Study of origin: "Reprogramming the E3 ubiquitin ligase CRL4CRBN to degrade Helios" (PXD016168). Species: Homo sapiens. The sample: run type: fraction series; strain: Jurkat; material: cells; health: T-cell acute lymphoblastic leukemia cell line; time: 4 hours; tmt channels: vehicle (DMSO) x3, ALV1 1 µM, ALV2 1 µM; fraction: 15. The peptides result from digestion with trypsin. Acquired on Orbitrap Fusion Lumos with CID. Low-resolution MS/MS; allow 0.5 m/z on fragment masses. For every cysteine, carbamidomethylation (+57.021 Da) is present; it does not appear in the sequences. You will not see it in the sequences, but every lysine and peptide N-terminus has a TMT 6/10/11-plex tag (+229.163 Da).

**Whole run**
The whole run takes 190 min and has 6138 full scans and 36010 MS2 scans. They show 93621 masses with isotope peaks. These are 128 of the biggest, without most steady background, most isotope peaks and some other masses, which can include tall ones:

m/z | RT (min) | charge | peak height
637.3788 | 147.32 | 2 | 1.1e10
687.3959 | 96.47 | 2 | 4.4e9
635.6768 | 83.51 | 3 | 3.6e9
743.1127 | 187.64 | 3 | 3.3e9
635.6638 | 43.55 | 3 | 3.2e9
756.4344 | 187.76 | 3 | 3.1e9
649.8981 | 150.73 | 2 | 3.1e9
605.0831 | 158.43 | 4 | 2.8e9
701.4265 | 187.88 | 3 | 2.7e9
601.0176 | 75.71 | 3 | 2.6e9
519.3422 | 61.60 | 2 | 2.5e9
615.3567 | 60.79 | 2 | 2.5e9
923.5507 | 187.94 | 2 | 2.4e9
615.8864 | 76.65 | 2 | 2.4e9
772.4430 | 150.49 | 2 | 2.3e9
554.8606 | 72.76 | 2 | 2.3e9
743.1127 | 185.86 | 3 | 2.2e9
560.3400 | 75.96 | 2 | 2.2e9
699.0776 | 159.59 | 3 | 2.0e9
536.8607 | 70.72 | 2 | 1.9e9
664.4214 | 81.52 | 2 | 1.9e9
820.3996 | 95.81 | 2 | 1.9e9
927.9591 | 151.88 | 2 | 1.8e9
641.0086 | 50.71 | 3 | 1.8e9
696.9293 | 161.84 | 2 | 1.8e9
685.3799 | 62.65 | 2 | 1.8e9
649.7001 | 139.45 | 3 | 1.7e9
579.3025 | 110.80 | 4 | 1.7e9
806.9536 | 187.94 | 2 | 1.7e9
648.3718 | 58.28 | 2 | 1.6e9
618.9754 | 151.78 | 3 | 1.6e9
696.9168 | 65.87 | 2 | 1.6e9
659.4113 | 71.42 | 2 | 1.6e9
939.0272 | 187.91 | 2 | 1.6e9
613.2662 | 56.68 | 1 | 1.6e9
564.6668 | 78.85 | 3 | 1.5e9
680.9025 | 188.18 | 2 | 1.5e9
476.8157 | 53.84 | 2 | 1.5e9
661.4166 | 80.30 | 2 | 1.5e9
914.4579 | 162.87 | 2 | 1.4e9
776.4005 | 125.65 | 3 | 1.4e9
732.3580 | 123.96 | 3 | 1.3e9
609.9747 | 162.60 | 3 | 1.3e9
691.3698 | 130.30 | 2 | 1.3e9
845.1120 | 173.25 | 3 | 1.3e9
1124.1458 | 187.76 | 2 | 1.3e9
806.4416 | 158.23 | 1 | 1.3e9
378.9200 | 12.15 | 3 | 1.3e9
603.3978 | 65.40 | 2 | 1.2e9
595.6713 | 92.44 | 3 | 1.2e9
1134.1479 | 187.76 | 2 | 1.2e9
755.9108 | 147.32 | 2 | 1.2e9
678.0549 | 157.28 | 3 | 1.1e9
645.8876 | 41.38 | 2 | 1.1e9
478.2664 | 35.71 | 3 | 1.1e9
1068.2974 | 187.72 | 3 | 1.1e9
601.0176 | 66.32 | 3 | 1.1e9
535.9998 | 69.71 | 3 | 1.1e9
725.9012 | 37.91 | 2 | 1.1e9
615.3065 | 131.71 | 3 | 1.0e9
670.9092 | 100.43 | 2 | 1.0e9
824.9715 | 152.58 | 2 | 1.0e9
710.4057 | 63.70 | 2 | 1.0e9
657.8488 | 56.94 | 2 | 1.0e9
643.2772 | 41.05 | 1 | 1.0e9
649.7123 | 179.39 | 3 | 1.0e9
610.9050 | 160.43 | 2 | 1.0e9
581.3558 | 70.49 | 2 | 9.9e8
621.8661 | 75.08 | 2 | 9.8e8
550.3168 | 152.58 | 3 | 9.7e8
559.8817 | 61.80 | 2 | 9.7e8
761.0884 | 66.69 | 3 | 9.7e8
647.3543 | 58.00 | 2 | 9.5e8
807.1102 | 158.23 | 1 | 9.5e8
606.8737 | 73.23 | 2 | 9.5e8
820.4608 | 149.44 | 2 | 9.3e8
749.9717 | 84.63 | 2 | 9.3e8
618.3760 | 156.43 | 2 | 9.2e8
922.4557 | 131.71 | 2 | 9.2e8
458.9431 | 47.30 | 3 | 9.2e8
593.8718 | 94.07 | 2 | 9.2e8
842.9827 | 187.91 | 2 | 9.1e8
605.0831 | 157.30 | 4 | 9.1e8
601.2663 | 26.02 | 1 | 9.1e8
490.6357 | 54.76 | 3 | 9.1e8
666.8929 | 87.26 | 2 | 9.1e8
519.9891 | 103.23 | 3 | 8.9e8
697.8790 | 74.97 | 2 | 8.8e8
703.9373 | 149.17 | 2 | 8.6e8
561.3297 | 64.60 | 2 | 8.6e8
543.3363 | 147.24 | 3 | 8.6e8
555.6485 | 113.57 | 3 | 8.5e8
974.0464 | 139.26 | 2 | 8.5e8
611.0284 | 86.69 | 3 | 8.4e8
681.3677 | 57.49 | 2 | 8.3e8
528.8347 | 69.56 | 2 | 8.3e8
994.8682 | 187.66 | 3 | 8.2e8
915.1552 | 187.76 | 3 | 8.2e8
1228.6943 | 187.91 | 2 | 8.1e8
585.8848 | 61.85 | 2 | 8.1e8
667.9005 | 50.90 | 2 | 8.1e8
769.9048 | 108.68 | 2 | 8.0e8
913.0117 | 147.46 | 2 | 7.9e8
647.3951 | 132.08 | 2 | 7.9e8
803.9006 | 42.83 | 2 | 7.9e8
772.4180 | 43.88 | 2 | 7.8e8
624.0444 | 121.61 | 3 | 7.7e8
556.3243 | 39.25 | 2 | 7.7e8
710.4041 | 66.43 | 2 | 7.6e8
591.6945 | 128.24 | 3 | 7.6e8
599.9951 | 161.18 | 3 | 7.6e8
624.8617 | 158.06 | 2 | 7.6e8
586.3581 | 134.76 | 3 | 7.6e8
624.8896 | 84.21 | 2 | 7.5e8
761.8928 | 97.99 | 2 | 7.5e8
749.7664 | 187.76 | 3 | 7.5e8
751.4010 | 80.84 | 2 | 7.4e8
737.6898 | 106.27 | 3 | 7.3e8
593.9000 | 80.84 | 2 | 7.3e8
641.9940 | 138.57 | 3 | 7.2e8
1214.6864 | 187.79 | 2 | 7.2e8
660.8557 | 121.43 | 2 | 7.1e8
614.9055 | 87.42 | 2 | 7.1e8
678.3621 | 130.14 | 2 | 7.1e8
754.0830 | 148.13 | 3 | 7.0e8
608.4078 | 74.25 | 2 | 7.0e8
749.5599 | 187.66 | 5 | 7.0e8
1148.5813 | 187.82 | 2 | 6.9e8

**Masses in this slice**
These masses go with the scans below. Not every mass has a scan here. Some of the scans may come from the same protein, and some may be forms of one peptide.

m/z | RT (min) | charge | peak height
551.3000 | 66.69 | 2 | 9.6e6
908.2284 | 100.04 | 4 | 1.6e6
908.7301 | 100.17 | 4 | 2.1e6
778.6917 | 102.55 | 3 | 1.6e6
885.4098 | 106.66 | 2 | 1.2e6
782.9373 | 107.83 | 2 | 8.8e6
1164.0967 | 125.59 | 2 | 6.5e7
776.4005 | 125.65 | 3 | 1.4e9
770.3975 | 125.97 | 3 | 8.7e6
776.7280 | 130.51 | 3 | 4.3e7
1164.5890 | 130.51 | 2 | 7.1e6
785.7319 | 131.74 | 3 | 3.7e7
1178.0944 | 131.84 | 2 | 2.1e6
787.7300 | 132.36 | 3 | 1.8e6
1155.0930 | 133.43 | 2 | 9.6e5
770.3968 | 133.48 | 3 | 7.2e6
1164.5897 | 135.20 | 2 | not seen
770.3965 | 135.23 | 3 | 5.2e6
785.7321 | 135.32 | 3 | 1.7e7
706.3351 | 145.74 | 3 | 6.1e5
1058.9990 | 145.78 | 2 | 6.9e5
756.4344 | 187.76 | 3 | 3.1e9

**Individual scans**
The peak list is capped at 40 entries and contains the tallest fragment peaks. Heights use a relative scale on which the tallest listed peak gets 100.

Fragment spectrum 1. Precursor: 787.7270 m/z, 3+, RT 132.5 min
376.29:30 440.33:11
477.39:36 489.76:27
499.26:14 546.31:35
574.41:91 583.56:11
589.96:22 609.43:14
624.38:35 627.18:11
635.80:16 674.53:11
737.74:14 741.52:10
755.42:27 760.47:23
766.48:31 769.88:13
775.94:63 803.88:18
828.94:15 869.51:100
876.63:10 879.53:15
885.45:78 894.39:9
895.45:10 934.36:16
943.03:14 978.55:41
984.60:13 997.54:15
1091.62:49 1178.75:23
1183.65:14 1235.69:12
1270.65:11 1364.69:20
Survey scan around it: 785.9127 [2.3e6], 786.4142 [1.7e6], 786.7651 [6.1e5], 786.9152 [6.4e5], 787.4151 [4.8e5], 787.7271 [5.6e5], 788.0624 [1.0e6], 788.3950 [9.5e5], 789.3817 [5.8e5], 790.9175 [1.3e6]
Matched peaks:
m/z 376.29: y1 +K
m/z 477.39: y2 +T
m/z 624.38: y3 +M(+15.99)
m/z 755.42: y4 +M
m/z 869.51: y5 +N
m/z 997.54: y6 +Q
m/z 499.26: y6^2+
m/z 1183.65: y8 +GE
m/z 1270.65: y9 +S
m/z 635.80: y9^2+
m/z 879.53: b5
m/z 440.33: b5^2+
m/z 978.55: b6 +V
m/z 489.76: b6^2+
m/z 1091.62: b7 +L
m/z 546.31: b7^2+
m/z 1178.75: b8 +S
m/z 589.96: b8^2+
m/z 1235.69: b9 +G
m/z 1364.69: b10 +E
m/z 803.88: b12^2+ +QN
m/z 943.03: b14^2+ +MM(+15.99)
m/z 583.56: y8-18^2+
m/z 609.43: b9-18^2+
m/z 984.60: b15-18^2+
Interpretation: NFQMEVLSGEQNMM(+15.99)TK
Est. probability: 95%
Source protein: tRNA (guanine(37)-N(1))-methyltransferase (TRMT5, Q32P41)

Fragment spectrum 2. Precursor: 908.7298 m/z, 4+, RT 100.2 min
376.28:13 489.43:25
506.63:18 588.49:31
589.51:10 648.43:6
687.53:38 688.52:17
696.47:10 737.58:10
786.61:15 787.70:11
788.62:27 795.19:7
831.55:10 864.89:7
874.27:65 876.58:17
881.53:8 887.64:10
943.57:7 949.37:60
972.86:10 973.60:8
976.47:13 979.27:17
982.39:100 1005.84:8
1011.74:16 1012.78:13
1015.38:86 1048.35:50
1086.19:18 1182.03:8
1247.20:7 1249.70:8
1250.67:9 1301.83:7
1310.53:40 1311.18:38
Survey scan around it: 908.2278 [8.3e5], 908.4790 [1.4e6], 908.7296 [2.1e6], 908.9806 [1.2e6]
Matched peaks:
m/z 376.28: y1 +K
m/z 489.43: y2 +L
m/z 588.49: y3 +V
m/z 687.53: y4 +V
m/z 786.61: y5 +V
m/z 1011.74: y7 +PQ
m/z 506.63: y7^2+
m/z 696.47: b4
m/z 1249.70: b9
m/z 1310.53: b19^2+
m/z 589.51: y3 isotope
m/z 688.52: y4 isotope
m/z 1012.78: y7 isotope
Interpretation: IQPQPPDEDGDHSDKEDEQPQVVVLK via the M+2 peak
Est. probability: 90%
Source protein: Uncharacterized protein KIAA1143 (KIAA1143, Q96AT1)

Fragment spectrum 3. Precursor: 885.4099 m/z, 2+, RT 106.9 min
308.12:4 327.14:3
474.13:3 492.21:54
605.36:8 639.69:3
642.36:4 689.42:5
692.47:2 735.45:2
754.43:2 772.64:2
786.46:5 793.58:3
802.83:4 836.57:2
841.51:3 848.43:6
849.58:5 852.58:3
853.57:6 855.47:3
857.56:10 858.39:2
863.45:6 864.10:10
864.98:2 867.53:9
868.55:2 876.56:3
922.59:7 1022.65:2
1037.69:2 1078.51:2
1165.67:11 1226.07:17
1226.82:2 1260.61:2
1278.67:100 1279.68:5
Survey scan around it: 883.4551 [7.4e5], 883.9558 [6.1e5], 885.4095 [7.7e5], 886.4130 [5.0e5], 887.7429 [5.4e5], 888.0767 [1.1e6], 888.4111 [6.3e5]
Matched peaks:
m/z 308.12: y2 +CE
m/z 492.21: y4 +PS
m/z 605.36: y5 +L
m/z 848.43: y7 +DQ
m/z 1078.51: y9 +TE
m/z 692.47: b4
m/z 793.58: b5 +T
m/z 922.59: b6 +E
m/z 1037.69: b7 +D
m/z 1165.67: b8 +Q
m/z 1278.67: b9 +L
m/z 876.56: p-18^2+
m/z 1279.68: b9 isotope
Interpretation: YADLTEDQLPSCE
Est. probability: 99%
Source protein: Phosphoglycerate mutase 1 (PGAM1, P18669)

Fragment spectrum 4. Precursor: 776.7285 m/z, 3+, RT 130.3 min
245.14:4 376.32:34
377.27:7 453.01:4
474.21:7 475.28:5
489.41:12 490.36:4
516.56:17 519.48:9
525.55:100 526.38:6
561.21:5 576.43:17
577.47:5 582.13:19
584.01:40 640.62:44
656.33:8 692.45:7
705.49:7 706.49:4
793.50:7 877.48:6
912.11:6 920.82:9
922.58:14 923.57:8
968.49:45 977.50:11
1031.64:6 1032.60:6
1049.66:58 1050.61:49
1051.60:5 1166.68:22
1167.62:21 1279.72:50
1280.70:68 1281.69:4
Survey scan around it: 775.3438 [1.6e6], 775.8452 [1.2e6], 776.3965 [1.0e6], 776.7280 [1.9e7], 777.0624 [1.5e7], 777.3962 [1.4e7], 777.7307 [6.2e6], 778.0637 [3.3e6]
Compared with scan 3, the neutral mass is about 558.36 Da heavier. Recurring here: that scan's b4, b5 and b6.
Matched peaks:
m/z 376.32: y1 +K
m/z 489.41: y2 +L
m/z 576.43: y3 +S
m/z 705.49: y4 +E
m/z 1049.66: y7 +PSC
m/z 525.55: y7^2+
m/z 582.13: y8^2+ +L
m/z 968.49: y15^2+
m/z 692.45: b4
m/z 793.50: b5 +T
m/z 922.58: b6 +E
m/z 519.48: b7^2+ +D
m/z 1166.68: b8 +Q(+0.98)
m/z 584.01: b8^2+
m/z 1279.72: b9 +L
m/z 640.62: b9^2+
m/z 920.82: b14^2+
m/z 1031.64: y7-18
m/z 377.27: y1 isotope
m/z 490.36: y2 isotope
m/z 577.47: y3 isotope
m/z 923.57: b6 isotope
m/z 1050.61: y7 isotope
m/z 1167.62: b8 isotope
Interpretation: YADLTEDQ(+0.98)LPSCESLK
Est. probability: 95%
Source protein: Phosphoglycerate mutase 1 (PGAM1, P18669)

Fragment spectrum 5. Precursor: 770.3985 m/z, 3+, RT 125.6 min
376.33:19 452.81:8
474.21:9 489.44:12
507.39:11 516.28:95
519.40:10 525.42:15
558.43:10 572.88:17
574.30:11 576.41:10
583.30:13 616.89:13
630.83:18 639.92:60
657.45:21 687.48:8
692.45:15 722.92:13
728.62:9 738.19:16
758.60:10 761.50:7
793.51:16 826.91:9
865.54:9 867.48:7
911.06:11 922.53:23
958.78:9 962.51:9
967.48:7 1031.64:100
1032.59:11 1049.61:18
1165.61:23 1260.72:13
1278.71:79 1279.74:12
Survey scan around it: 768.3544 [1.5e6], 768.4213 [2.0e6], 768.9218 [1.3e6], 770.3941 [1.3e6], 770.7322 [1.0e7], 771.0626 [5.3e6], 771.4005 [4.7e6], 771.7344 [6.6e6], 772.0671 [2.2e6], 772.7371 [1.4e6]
Matched peaks: nothing assigned
Interpretation: no reliable match

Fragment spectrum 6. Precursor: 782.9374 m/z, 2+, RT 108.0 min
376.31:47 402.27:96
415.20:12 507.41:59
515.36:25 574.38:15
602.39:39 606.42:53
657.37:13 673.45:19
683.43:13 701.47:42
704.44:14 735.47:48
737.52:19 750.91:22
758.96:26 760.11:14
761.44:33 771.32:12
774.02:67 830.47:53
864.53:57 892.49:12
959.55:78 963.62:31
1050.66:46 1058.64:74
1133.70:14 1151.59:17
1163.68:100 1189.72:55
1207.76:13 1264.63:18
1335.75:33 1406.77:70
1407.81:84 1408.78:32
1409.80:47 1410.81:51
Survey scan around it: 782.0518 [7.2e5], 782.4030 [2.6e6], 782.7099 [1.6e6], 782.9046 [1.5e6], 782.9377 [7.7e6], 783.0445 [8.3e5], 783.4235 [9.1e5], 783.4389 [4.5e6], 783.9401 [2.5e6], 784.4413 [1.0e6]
Matched peaks:
m/z 376.31: y1 +K
m/z 507.41: y2 +M
m/z 606.42: y3 +V
m/z 735.47: y4 +E
m/z 864.53: y5 +E
m/z 963.62: y6 +V
m/z 1050.66: y7 +S
m/z 1163.68: y8 +L
m/z 402.27: b2 +GD
m/z 515.36: b3 +L
m/z 602.39: b4 +S
m/z 701.47: b5 +V
m/z 830.47: b6 +E
m/z 959.55: b7 +E
m/z 1058.64: b8 +V
m/z 1189.72: b9 +M
m/z 683.43: b5-18
m/z 574.38: a4
m/z 673.45: a5
m/z 774.02: p-18^2+
Interpretation: GDLSVEEVMK
Est. probability: 99%
Source protein: Uncharacterized protein KIAA1143 (KIAA1143, Q96AT1)

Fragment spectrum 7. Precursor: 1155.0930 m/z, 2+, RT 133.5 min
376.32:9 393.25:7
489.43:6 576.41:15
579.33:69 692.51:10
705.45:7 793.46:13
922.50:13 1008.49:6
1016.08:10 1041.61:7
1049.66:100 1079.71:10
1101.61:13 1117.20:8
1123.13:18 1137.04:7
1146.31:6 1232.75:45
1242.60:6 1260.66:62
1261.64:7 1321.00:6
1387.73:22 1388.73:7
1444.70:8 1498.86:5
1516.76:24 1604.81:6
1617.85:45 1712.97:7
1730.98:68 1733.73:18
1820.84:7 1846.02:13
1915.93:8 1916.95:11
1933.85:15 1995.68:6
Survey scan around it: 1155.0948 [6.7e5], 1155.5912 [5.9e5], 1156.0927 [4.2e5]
Compared with scan 4, this peptide measures about 18.99 Da lighter. Recurring here: that scan's b4, b5, b6, y1, y2, y3, y4 and y7. Moved by the same mass: scan 4's b9 to 1260.66.
Matched peaks:
m/z 376.32: y1 +K
m/z 489.43: y2 +L
m/z 576.41: y3 +S
m/z 705.45: y4 +E
m/z 1049.66: y7 +PSC
m/z 1387.73: y10 +D(-18.01)QL
m/z 1516.76: y11 +E
m/z 1617.85: y12 +T
m/z 1730.98: y13 +L
m/z 1846.02: y14 +D
m/z 1916.95: y15 +A
m/z 393.25: b1 +Y
m/z 579.33: b3 +AD
m/z 692.51: b4 +L
m/z 793.46: b5 +T
m/z 922.50: b6 +E
m/z 1260.66: b9 +D(-18.01)QL
m/z 1444.70: b11 +PS
m/z 1604.81: b12 +C
m/z 1733.73: b13 +E
m/z 1820.84: b14 +S
m/z 1933.85: b15 +L
m/z 1498.86: y11-18
m/z 1712.97: y13-18
m/z 1242.60: b9-18
m/z 1915.93: b15-18
m/z 1146.31: p-18^2+
m/z 1261.64: b9 isotope
m/z 1388.73: y10 isotope
Interpretation: YADLTED(-18.01)QLPSCESLK
Est. probability: 85%
Source protein: Phosphoglycerate mutase 1 (PGAM1, P18669)

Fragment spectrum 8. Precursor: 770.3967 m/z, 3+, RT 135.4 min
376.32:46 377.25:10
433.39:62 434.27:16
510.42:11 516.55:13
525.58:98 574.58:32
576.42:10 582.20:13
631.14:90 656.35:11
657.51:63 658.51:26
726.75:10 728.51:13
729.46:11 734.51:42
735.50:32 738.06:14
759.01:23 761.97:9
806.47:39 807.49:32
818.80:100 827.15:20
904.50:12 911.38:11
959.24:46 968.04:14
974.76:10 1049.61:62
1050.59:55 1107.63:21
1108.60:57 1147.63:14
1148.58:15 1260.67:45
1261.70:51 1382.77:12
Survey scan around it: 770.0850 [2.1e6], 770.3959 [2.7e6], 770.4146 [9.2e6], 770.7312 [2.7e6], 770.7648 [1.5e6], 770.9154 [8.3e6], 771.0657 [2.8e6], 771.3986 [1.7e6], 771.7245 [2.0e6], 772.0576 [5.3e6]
Matched peaks:
m/z 376.32: y1 +K
m/z 576.42: y3 +SL
m/z 433.39: y5^2+ +CE
m/z 1049.61: y7 +PS
m/z 525.58: y7^2+
m/z 582.20: y8^2+ +L
m/z 759.01: y11^2+ +ED(-18.01)Q
m/z 959.24: y15^2+
m/z 510.42: b7^2+
m/z 1147.63: b8 +Q
m/z 574.58: b8^2+
m/z 1260.67: b9 +L
m/z 631.14: b9^2+
m/z 911.38: b14^2+
m/z 904.50: b6-18
m/z 377.25: y1 isotope
Interpretation: YADLTED(-18.01)QLPSCESLK
Est. probability: 35%
Other possibilities: YAD(-18.01)LTEDQLPSCESLK 30%; YADLT(-18.01)EDQLPSCESLK 10%; YADLTE(-18.01)DQLPSCESLK 10%
Source protein: Phosphoglycerate mutase 1 (PGAM1, P18669)

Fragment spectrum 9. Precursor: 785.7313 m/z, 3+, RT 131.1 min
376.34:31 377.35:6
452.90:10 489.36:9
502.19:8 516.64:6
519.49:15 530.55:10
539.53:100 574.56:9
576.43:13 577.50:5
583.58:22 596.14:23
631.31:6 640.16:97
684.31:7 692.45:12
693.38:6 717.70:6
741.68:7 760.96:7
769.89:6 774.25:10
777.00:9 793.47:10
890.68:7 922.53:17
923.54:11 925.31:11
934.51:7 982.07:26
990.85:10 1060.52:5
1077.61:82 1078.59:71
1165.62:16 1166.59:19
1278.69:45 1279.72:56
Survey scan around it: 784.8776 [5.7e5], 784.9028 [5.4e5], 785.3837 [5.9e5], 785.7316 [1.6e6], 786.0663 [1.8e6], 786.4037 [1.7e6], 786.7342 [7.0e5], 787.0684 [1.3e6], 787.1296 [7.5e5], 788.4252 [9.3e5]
Against scan 4, the neutral mass is about 27.01 Da heavier. Recurring here: that scan's b5, b6, b7^2+, b8^2+, b9^2+, y1, y2 and y3. Moved by the same mass, divided by the ion's charge: that scan's y7^2+ to 539.53, y15^2+ to 982.07.
Matched peaks:
m/z 376.34: y1 +K
m/z 489.36: y2 +L
m/z 576.43: y3 +S
m/z 1077.61: y7
m/z 539.53: y7^2+
m/z 596.14: y8^2+ +L
m/z 717.70: y10^2+ +DQ
m/z 982.07: y15^2+
m/z 692.45: b4
m/z 793.47: b5 +T
m/z 922.53: b6 +E
m/z 519.49: b7^2+ +D
m/z 1165.62: b8 +Q
m/z 583.58: b8^2+
m/z 1278.69: b9 +L
m/z 640.16: b9^2+
m/z 890.68: b13^2+
m/z 990.85: b15^2+ +SL
m/z 1060.52: y7-17
m/z 574.56: b8-18^2+
m/z 377.35: y1 isotope
m/z 577.50: y3 isotope
m/z 693.38: b4 isotope
m/z 923.54: b6 isotope
m/z 1078.59: y7 isotope
Interpretation: YADLTEDQLPS(+27.99)CESLK
Est. probability: 80%
Source protein: Phosphoglycerate mutase 1 (PGAM1, P18669), if the peptide is right

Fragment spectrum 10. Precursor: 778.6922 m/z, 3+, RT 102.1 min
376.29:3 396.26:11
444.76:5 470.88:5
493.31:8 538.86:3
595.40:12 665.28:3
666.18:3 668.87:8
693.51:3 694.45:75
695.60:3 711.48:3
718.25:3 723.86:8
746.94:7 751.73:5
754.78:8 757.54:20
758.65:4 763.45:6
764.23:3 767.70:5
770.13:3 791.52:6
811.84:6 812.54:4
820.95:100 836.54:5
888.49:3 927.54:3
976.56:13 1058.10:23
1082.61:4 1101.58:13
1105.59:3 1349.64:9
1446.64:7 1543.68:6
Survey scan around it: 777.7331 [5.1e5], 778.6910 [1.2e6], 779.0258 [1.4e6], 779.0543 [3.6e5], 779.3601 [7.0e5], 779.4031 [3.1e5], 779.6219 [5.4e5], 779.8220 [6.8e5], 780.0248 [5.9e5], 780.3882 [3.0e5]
Matched peaks:
m/z 1105.59: y9
m/z 1349.64: y11 +PM(+15.99)
m/z 1446.64: y12 +P
m/z 723.86: y12^2+
m/z 1543.68: y13 +P
m/z 820.95: y14^2+ +P
m/z 595.40: b3 +SYD
m/z 694.45: b4 +V
m/z 791.52: b5 +P
m/z 396.26: b5^2+
m/z 888.49: b6 +P
m/z 1082.61: b8 +PP
m/z 1058.10: b16^2+
m/z 1101.58: b17^2+ +S
m/z 976.56: y8 or b15^2+
m/z 695.60: b4 isotope
Interpretation: SYDVPPPPM(+15.99)EPDHPFYSN
Est. probability: 99%
Source protein: Phosphoglycerate mutase 1 (PGAM1, P18669) (or a close relative)

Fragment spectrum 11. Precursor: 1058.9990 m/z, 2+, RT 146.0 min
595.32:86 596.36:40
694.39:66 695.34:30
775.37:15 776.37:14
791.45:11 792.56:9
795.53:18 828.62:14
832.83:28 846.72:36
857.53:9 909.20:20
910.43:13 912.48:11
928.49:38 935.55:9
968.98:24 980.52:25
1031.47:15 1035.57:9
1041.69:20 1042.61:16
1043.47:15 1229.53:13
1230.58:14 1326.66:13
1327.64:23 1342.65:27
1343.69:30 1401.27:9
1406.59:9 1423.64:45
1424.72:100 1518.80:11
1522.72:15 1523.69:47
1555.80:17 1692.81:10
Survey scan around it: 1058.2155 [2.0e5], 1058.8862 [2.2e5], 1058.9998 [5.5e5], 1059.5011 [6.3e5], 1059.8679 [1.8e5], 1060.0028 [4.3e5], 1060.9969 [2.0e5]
Relative to scan 10, this peptide measures about 217.07 Da lighter. Recurring here: that scan's b3, b4 and b5. Shifted by that mass: that scan's y12 to 1229.53 (y10 here), y13 to 1326.66 (y11 here).
Matched peaks:
m/z 775.37: y6
m/z 1035.57: y8 +ME
m/z 1229.53: y10 +PP
m/z 1326.66: y11 +P
m/z 1423.64: y12 +P
m/z 1522.72: y13 +V
m/z 595.32: b3 +SYD
m/z 694.39: b4 +V
m/z 791.45: b5 +P
m/z 1342.65: b10
m/z 846.72: b13^2+ +PDH
m/z 596.36: b3 isotope
m/z 695.34: b4 isotope
Interpretation: SYDVPPPPMEPDHPFY
Est. probability: 90%
Source protein: Phosphoglycerate mutase 1 (PGAM1, P18669) (or a close relative)

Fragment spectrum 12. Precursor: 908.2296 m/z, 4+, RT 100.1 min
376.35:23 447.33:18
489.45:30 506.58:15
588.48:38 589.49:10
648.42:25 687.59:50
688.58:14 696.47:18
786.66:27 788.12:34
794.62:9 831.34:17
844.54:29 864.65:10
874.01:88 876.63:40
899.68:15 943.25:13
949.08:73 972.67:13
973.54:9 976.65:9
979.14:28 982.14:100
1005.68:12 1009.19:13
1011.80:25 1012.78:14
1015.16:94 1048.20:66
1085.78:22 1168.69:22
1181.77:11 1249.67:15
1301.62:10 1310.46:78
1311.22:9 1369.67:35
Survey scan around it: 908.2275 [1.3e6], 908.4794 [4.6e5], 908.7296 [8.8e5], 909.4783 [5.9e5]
Matched peaks:
m/z 376.35: y1 +K
m/z 489.45: y2 +L
m/z 588.48: y3 +V
m/z 687.59: y4 +V
m/z 786.66: y5 +V
m/z 1011.80: y7 +PQ
m/z 506.58: y7^2+
m/z 794.62: y17^3+
m/z 979.14: y22^3+
m/z 696.47: b4
m/z 1005.68: b7 +PPD
m/z 1249.67: b9 +ED
m/z 1181.77: b17^2+
m/z 788.12: b17^3+
m/z 831.34: b18^3+ +E
m/z 1310.46: b19^2+ +Q
m/z 874.01: b19^3+
m/z 949.08: b21^3+ +PQ
m/z 982.14: b22^3+ +V
m/z 1015.16: b23^3+ +V
m/z 1048.20: b24^3+ +V
m/z 1085.78: b25^3+ +L
m/z 589.49: y3 isotope
m/z 688.58: y4 isotope
m/z 1012.78: y7 isotope
Interpretation: IQPQPPDEDGDHSDKEDEQPQVVVLK
Est. probability: 90%
Source protein: Uncharacterized protein KIAA1143 (KIAA1143, Q96AT1)

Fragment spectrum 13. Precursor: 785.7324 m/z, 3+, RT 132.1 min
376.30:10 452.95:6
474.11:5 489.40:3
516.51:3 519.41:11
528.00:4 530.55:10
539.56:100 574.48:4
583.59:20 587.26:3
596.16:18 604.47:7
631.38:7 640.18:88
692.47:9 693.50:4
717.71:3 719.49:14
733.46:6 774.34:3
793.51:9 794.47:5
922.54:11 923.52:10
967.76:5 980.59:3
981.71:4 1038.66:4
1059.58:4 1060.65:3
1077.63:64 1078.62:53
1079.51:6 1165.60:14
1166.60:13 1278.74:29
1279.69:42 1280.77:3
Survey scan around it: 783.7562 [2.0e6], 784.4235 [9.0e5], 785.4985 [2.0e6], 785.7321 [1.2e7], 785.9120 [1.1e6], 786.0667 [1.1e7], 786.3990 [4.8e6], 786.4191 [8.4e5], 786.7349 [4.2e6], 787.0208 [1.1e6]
Compared with scan 4, the neutral mass is about 27.01 Da heavier. Shared peaks include scan 4's b4, b5, b6, b7^2+, b8^2+, b9^2+, y1 and y2.
Matched peaks:
m/z 376.30: y1 +K
m/z 489.40: y2 +L
m/z 604.47: y3 +S(+27.99)
m/z 733.46: y4 +E
m/z 980.59: y6 +SC
m/z 1077.63: y7 +P
m/z 539.56: y7^2+
m/z 596.16: y8^2+ +L
m/z 717.71: y10^2+ +DQ
m/z 692.47: b4
m/z 793.51: b5 +T
m/z 922.54: b6 +E
m/z 519.41: b7^2+ +D
m/z 1165.60: b8 +Q
m/z 583.59: b8^2+
m/z 1278.74: b9 +L
m/z 640.18: b9^2+
m/z 1059.58: y7-18
m/z 574.48: b8-18^2+
m/z 981.71: b15-18^2+
m/z 693.50: b4 isotope
m/z 794.47: b5 isotope
m/z 1078.62: y7 isotope
Interpretation: YADLTEDQLPSCES(+27.99)LK
Est. probability: 90%
Source protein: Phosphoglycerate mutase 1 (PGAM1, P18669)

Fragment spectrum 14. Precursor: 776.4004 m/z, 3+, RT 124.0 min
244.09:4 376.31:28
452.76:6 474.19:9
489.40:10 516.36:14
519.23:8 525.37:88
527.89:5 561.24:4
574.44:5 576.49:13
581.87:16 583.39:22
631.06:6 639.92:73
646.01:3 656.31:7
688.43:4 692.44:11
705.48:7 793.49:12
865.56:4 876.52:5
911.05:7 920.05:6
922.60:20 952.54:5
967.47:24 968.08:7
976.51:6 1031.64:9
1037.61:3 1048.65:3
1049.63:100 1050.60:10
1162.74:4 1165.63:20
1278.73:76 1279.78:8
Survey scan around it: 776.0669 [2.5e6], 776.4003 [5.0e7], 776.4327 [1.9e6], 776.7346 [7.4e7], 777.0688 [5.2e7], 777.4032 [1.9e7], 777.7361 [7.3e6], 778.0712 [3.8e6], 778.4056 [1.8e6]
Relative to scan 4, this peptide measures about 0.98 Da lighter. Recurring here: that scan's b7^2+, y1, y2, y3, y4, y7, y7^2+ and y8^2+.
Matched peaks:
m/z 376.31: y1 +K
m/z 489.40: y2 +L
m/z 576.49: y3 +S
m/z 705.48: y4 +E
m/z 865.56: y5 +C
m/z 952.54: y6 +S
m/z 1049.63: y7 +P
m/z 525.37: y7^2+
m/z 1162.74: y8 +L
m/z 581.87: y8^2+
m/z 646.01: y9^2+ +Q
m/z 692.44: b4
m/z 793.49: b5 +T
m/z 922.60: b6 +E
m/z 1037.61: b7 +D
m/z 519.23: b7^2+
m/z 1165.63: b8 +Q
m/z 583.39: b8^2+
m/z 1278.73: b9 +L
m/z 639.92: b9^2+
m/z 876.52: b13^2+
m/z 920.05: b14^2+ +S
m/z 976.51: b15^2+ +L
m/z 1031.64: y7-18
m/z 574.44: b8-18^2+
m/z 631.06: b9-18^2+
m/z 911.05: b14-18^2+
m/z 967.47: b15-18^2+
m/z 1050.60: y7 isotope
m/z 1279.78: b9 isotope
Interpretation: YADLTEDQLPSCESLK
Est. probability: 99%
Source protein: Phosphoglycerate mutase 1 (PGAM1, P18669)

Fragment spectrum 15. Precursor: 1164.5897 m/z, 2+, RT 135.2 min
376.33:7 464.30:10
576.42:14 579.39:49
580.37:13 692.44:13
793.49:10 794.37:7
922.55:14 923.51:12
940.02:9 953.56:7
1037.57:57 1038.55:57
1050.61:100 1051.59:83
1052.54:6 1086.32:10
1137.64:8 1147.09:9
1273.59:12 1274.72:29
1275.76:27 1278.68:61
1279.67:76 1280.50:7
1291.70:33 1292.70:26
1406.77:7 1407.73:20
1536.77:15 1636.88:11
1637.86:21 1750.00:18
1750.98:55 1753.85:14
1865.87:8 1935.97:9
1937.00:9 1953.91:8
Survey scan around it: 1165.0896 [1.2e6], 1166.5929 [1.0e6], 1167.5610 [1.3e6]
Matched peaks: nothing assigned
Interpretation: none found

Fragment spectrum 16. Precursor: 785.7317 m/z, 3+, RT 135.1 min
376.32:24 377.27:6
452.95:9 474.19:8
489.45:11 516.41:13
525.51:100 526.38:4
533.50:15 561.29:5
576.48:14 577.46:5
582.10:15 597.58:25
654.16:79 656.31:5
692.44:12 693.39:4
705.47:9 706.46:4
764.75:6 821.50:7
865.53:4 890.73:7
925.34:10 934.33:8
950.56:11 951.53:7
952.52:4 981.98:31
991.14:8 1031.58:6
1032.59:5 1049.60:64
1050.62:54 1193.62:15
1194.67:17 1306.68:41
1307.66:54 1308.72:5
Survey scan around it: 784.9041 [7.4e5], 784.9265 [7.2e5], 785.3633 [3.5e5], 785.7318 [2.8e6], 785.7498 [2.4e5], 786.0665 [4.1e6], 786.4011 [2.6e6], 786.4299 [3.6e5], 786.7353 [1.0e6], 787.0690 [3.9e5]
Same precursor as scan 13, but 3 min later. A modification may sit on another residue here, which would move the fragments between the two sites. The peaks in common include scan 13's b4, y1 and y2.
Matched peaks:
m/z 376.32: y1 +K
m/z 489.45: y2 +L
m/z 576.48: y3 +S
m/z 705.47: y4 +E
m/z 865.53: y5 +C
m/z 1049.60: y7 +PS
m/z 525.51: y7^2+
m/z 582.10: y8^2+ +L
m/z 981.98: y15^2+
m/z 692.44: b4
m/z 821.50: b5 +T(+27.99)
m/z 950.56: b6 +E
m/z 533.50: b7^2+ +D
m/z 1193.62: b8 +Q
m/z 597.58: b8^2+
m/z 1306.68: b9 +L
m/z 654.16: b9^2+
m/z 890.73: b13^2+
m/z 934.33: b14^2+ +S
m/z 1031.58: y7-18
m/z 561.29: b3-18
m/z 377.27: y1 isotope
m/z 577.46: y3 isotope
m/z 706.46: y4 isotope
m/z 951.53: b6 isotope
m/z 1050.62: y7 isotope
Interpretation: YADLT(+27.99)EDQLPSCESLK
Est. probability: 90%
Source protein: Phosphoglycerate mutase 1 (PGAM1, P18669)

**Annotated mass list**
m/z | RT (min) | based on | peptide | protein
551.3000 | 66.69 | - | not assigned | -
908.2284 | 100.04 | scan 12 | IQPQPPDEDGDHSDKEDEQPQVVVLK | KIAA1143
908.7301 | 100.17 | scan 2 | IQPQPPDEDGDHSDKEDEQPQVVVLK via the M+2 peak | KIAA1143
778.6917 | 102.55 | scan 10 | SYDVPPPPM(+15.99)EPDHPFYSN | PGAM1 (or a close relative)
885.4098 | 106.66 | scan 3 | YADLTEDQLPSCE | PGAM1
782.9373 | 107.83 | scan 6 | GDLSVEEVMK | KIAA1143
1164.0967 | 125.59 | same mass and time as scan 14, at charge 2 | YADLTEDQLPSCESLK | PGAM1
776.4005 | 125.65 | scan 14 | YADLTEDQLPSCESLK | PGAM1
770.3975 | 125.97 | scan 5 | not assigned | -
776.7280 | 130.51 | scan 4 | YADLTEDQ(+0.98)LPSCESLK | PGAM1
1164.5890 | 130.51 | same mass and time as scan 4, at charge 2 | YADLTEDQ(+0.98)LPSCESLK | PGAM1
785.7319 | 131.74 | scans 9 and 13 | YADLTEDQLPSCES(+27.99)LK | PGAM1
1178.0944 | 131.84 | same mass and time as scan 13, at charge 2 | YADLTEDQLPSCES(+27.99)LK | PGAM1
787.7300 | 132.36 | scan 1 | NFQMEVLSGEQNMM(+15.99)TK | TRMT5
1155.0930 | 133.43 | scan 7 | YADLTED(-18.01)QLPSCESLK | PGAM1
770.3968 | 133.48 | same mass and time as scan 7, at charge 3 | YADLTED(-18.01)QLPSCESLK | PGAM1
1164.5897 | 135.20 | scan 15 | not assigned | -
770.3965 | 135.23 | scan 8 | YADLTED(-18.01)QLPSCESLK (site uncertain) | PGAM1
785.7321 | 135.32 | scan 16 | YADLT(+27.99)EDQLPSCESLK | PGAM1
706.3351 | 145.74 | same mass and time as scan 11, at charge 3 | SYDVPPPPMEPDHPFY | PGAM1 (or a close relative)
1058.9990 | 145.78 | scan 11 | SYDVPPPPMEPDHPFY | PGAM1 (or a close relative)
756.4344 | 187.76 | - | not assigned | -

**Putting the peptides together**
- Scans 2, 6 and 12: 2 peptides of Uncharacterized protein KIAA1143 (KIAA1143, Q96AT1). These scans cover residues 38-63 and 65-74 of its 154 residues.
- Scans 3, 4, 7, 8, 10, 11, 13, 14 and 16: 4 peptides of Phosphoglycerate mutase 1 (PGAM1, P18669). These scans cover residues 118-135 and 142-157 of its 254 residues. 2 of the peptides could also come from a close relative. Scan 9 may belong here too.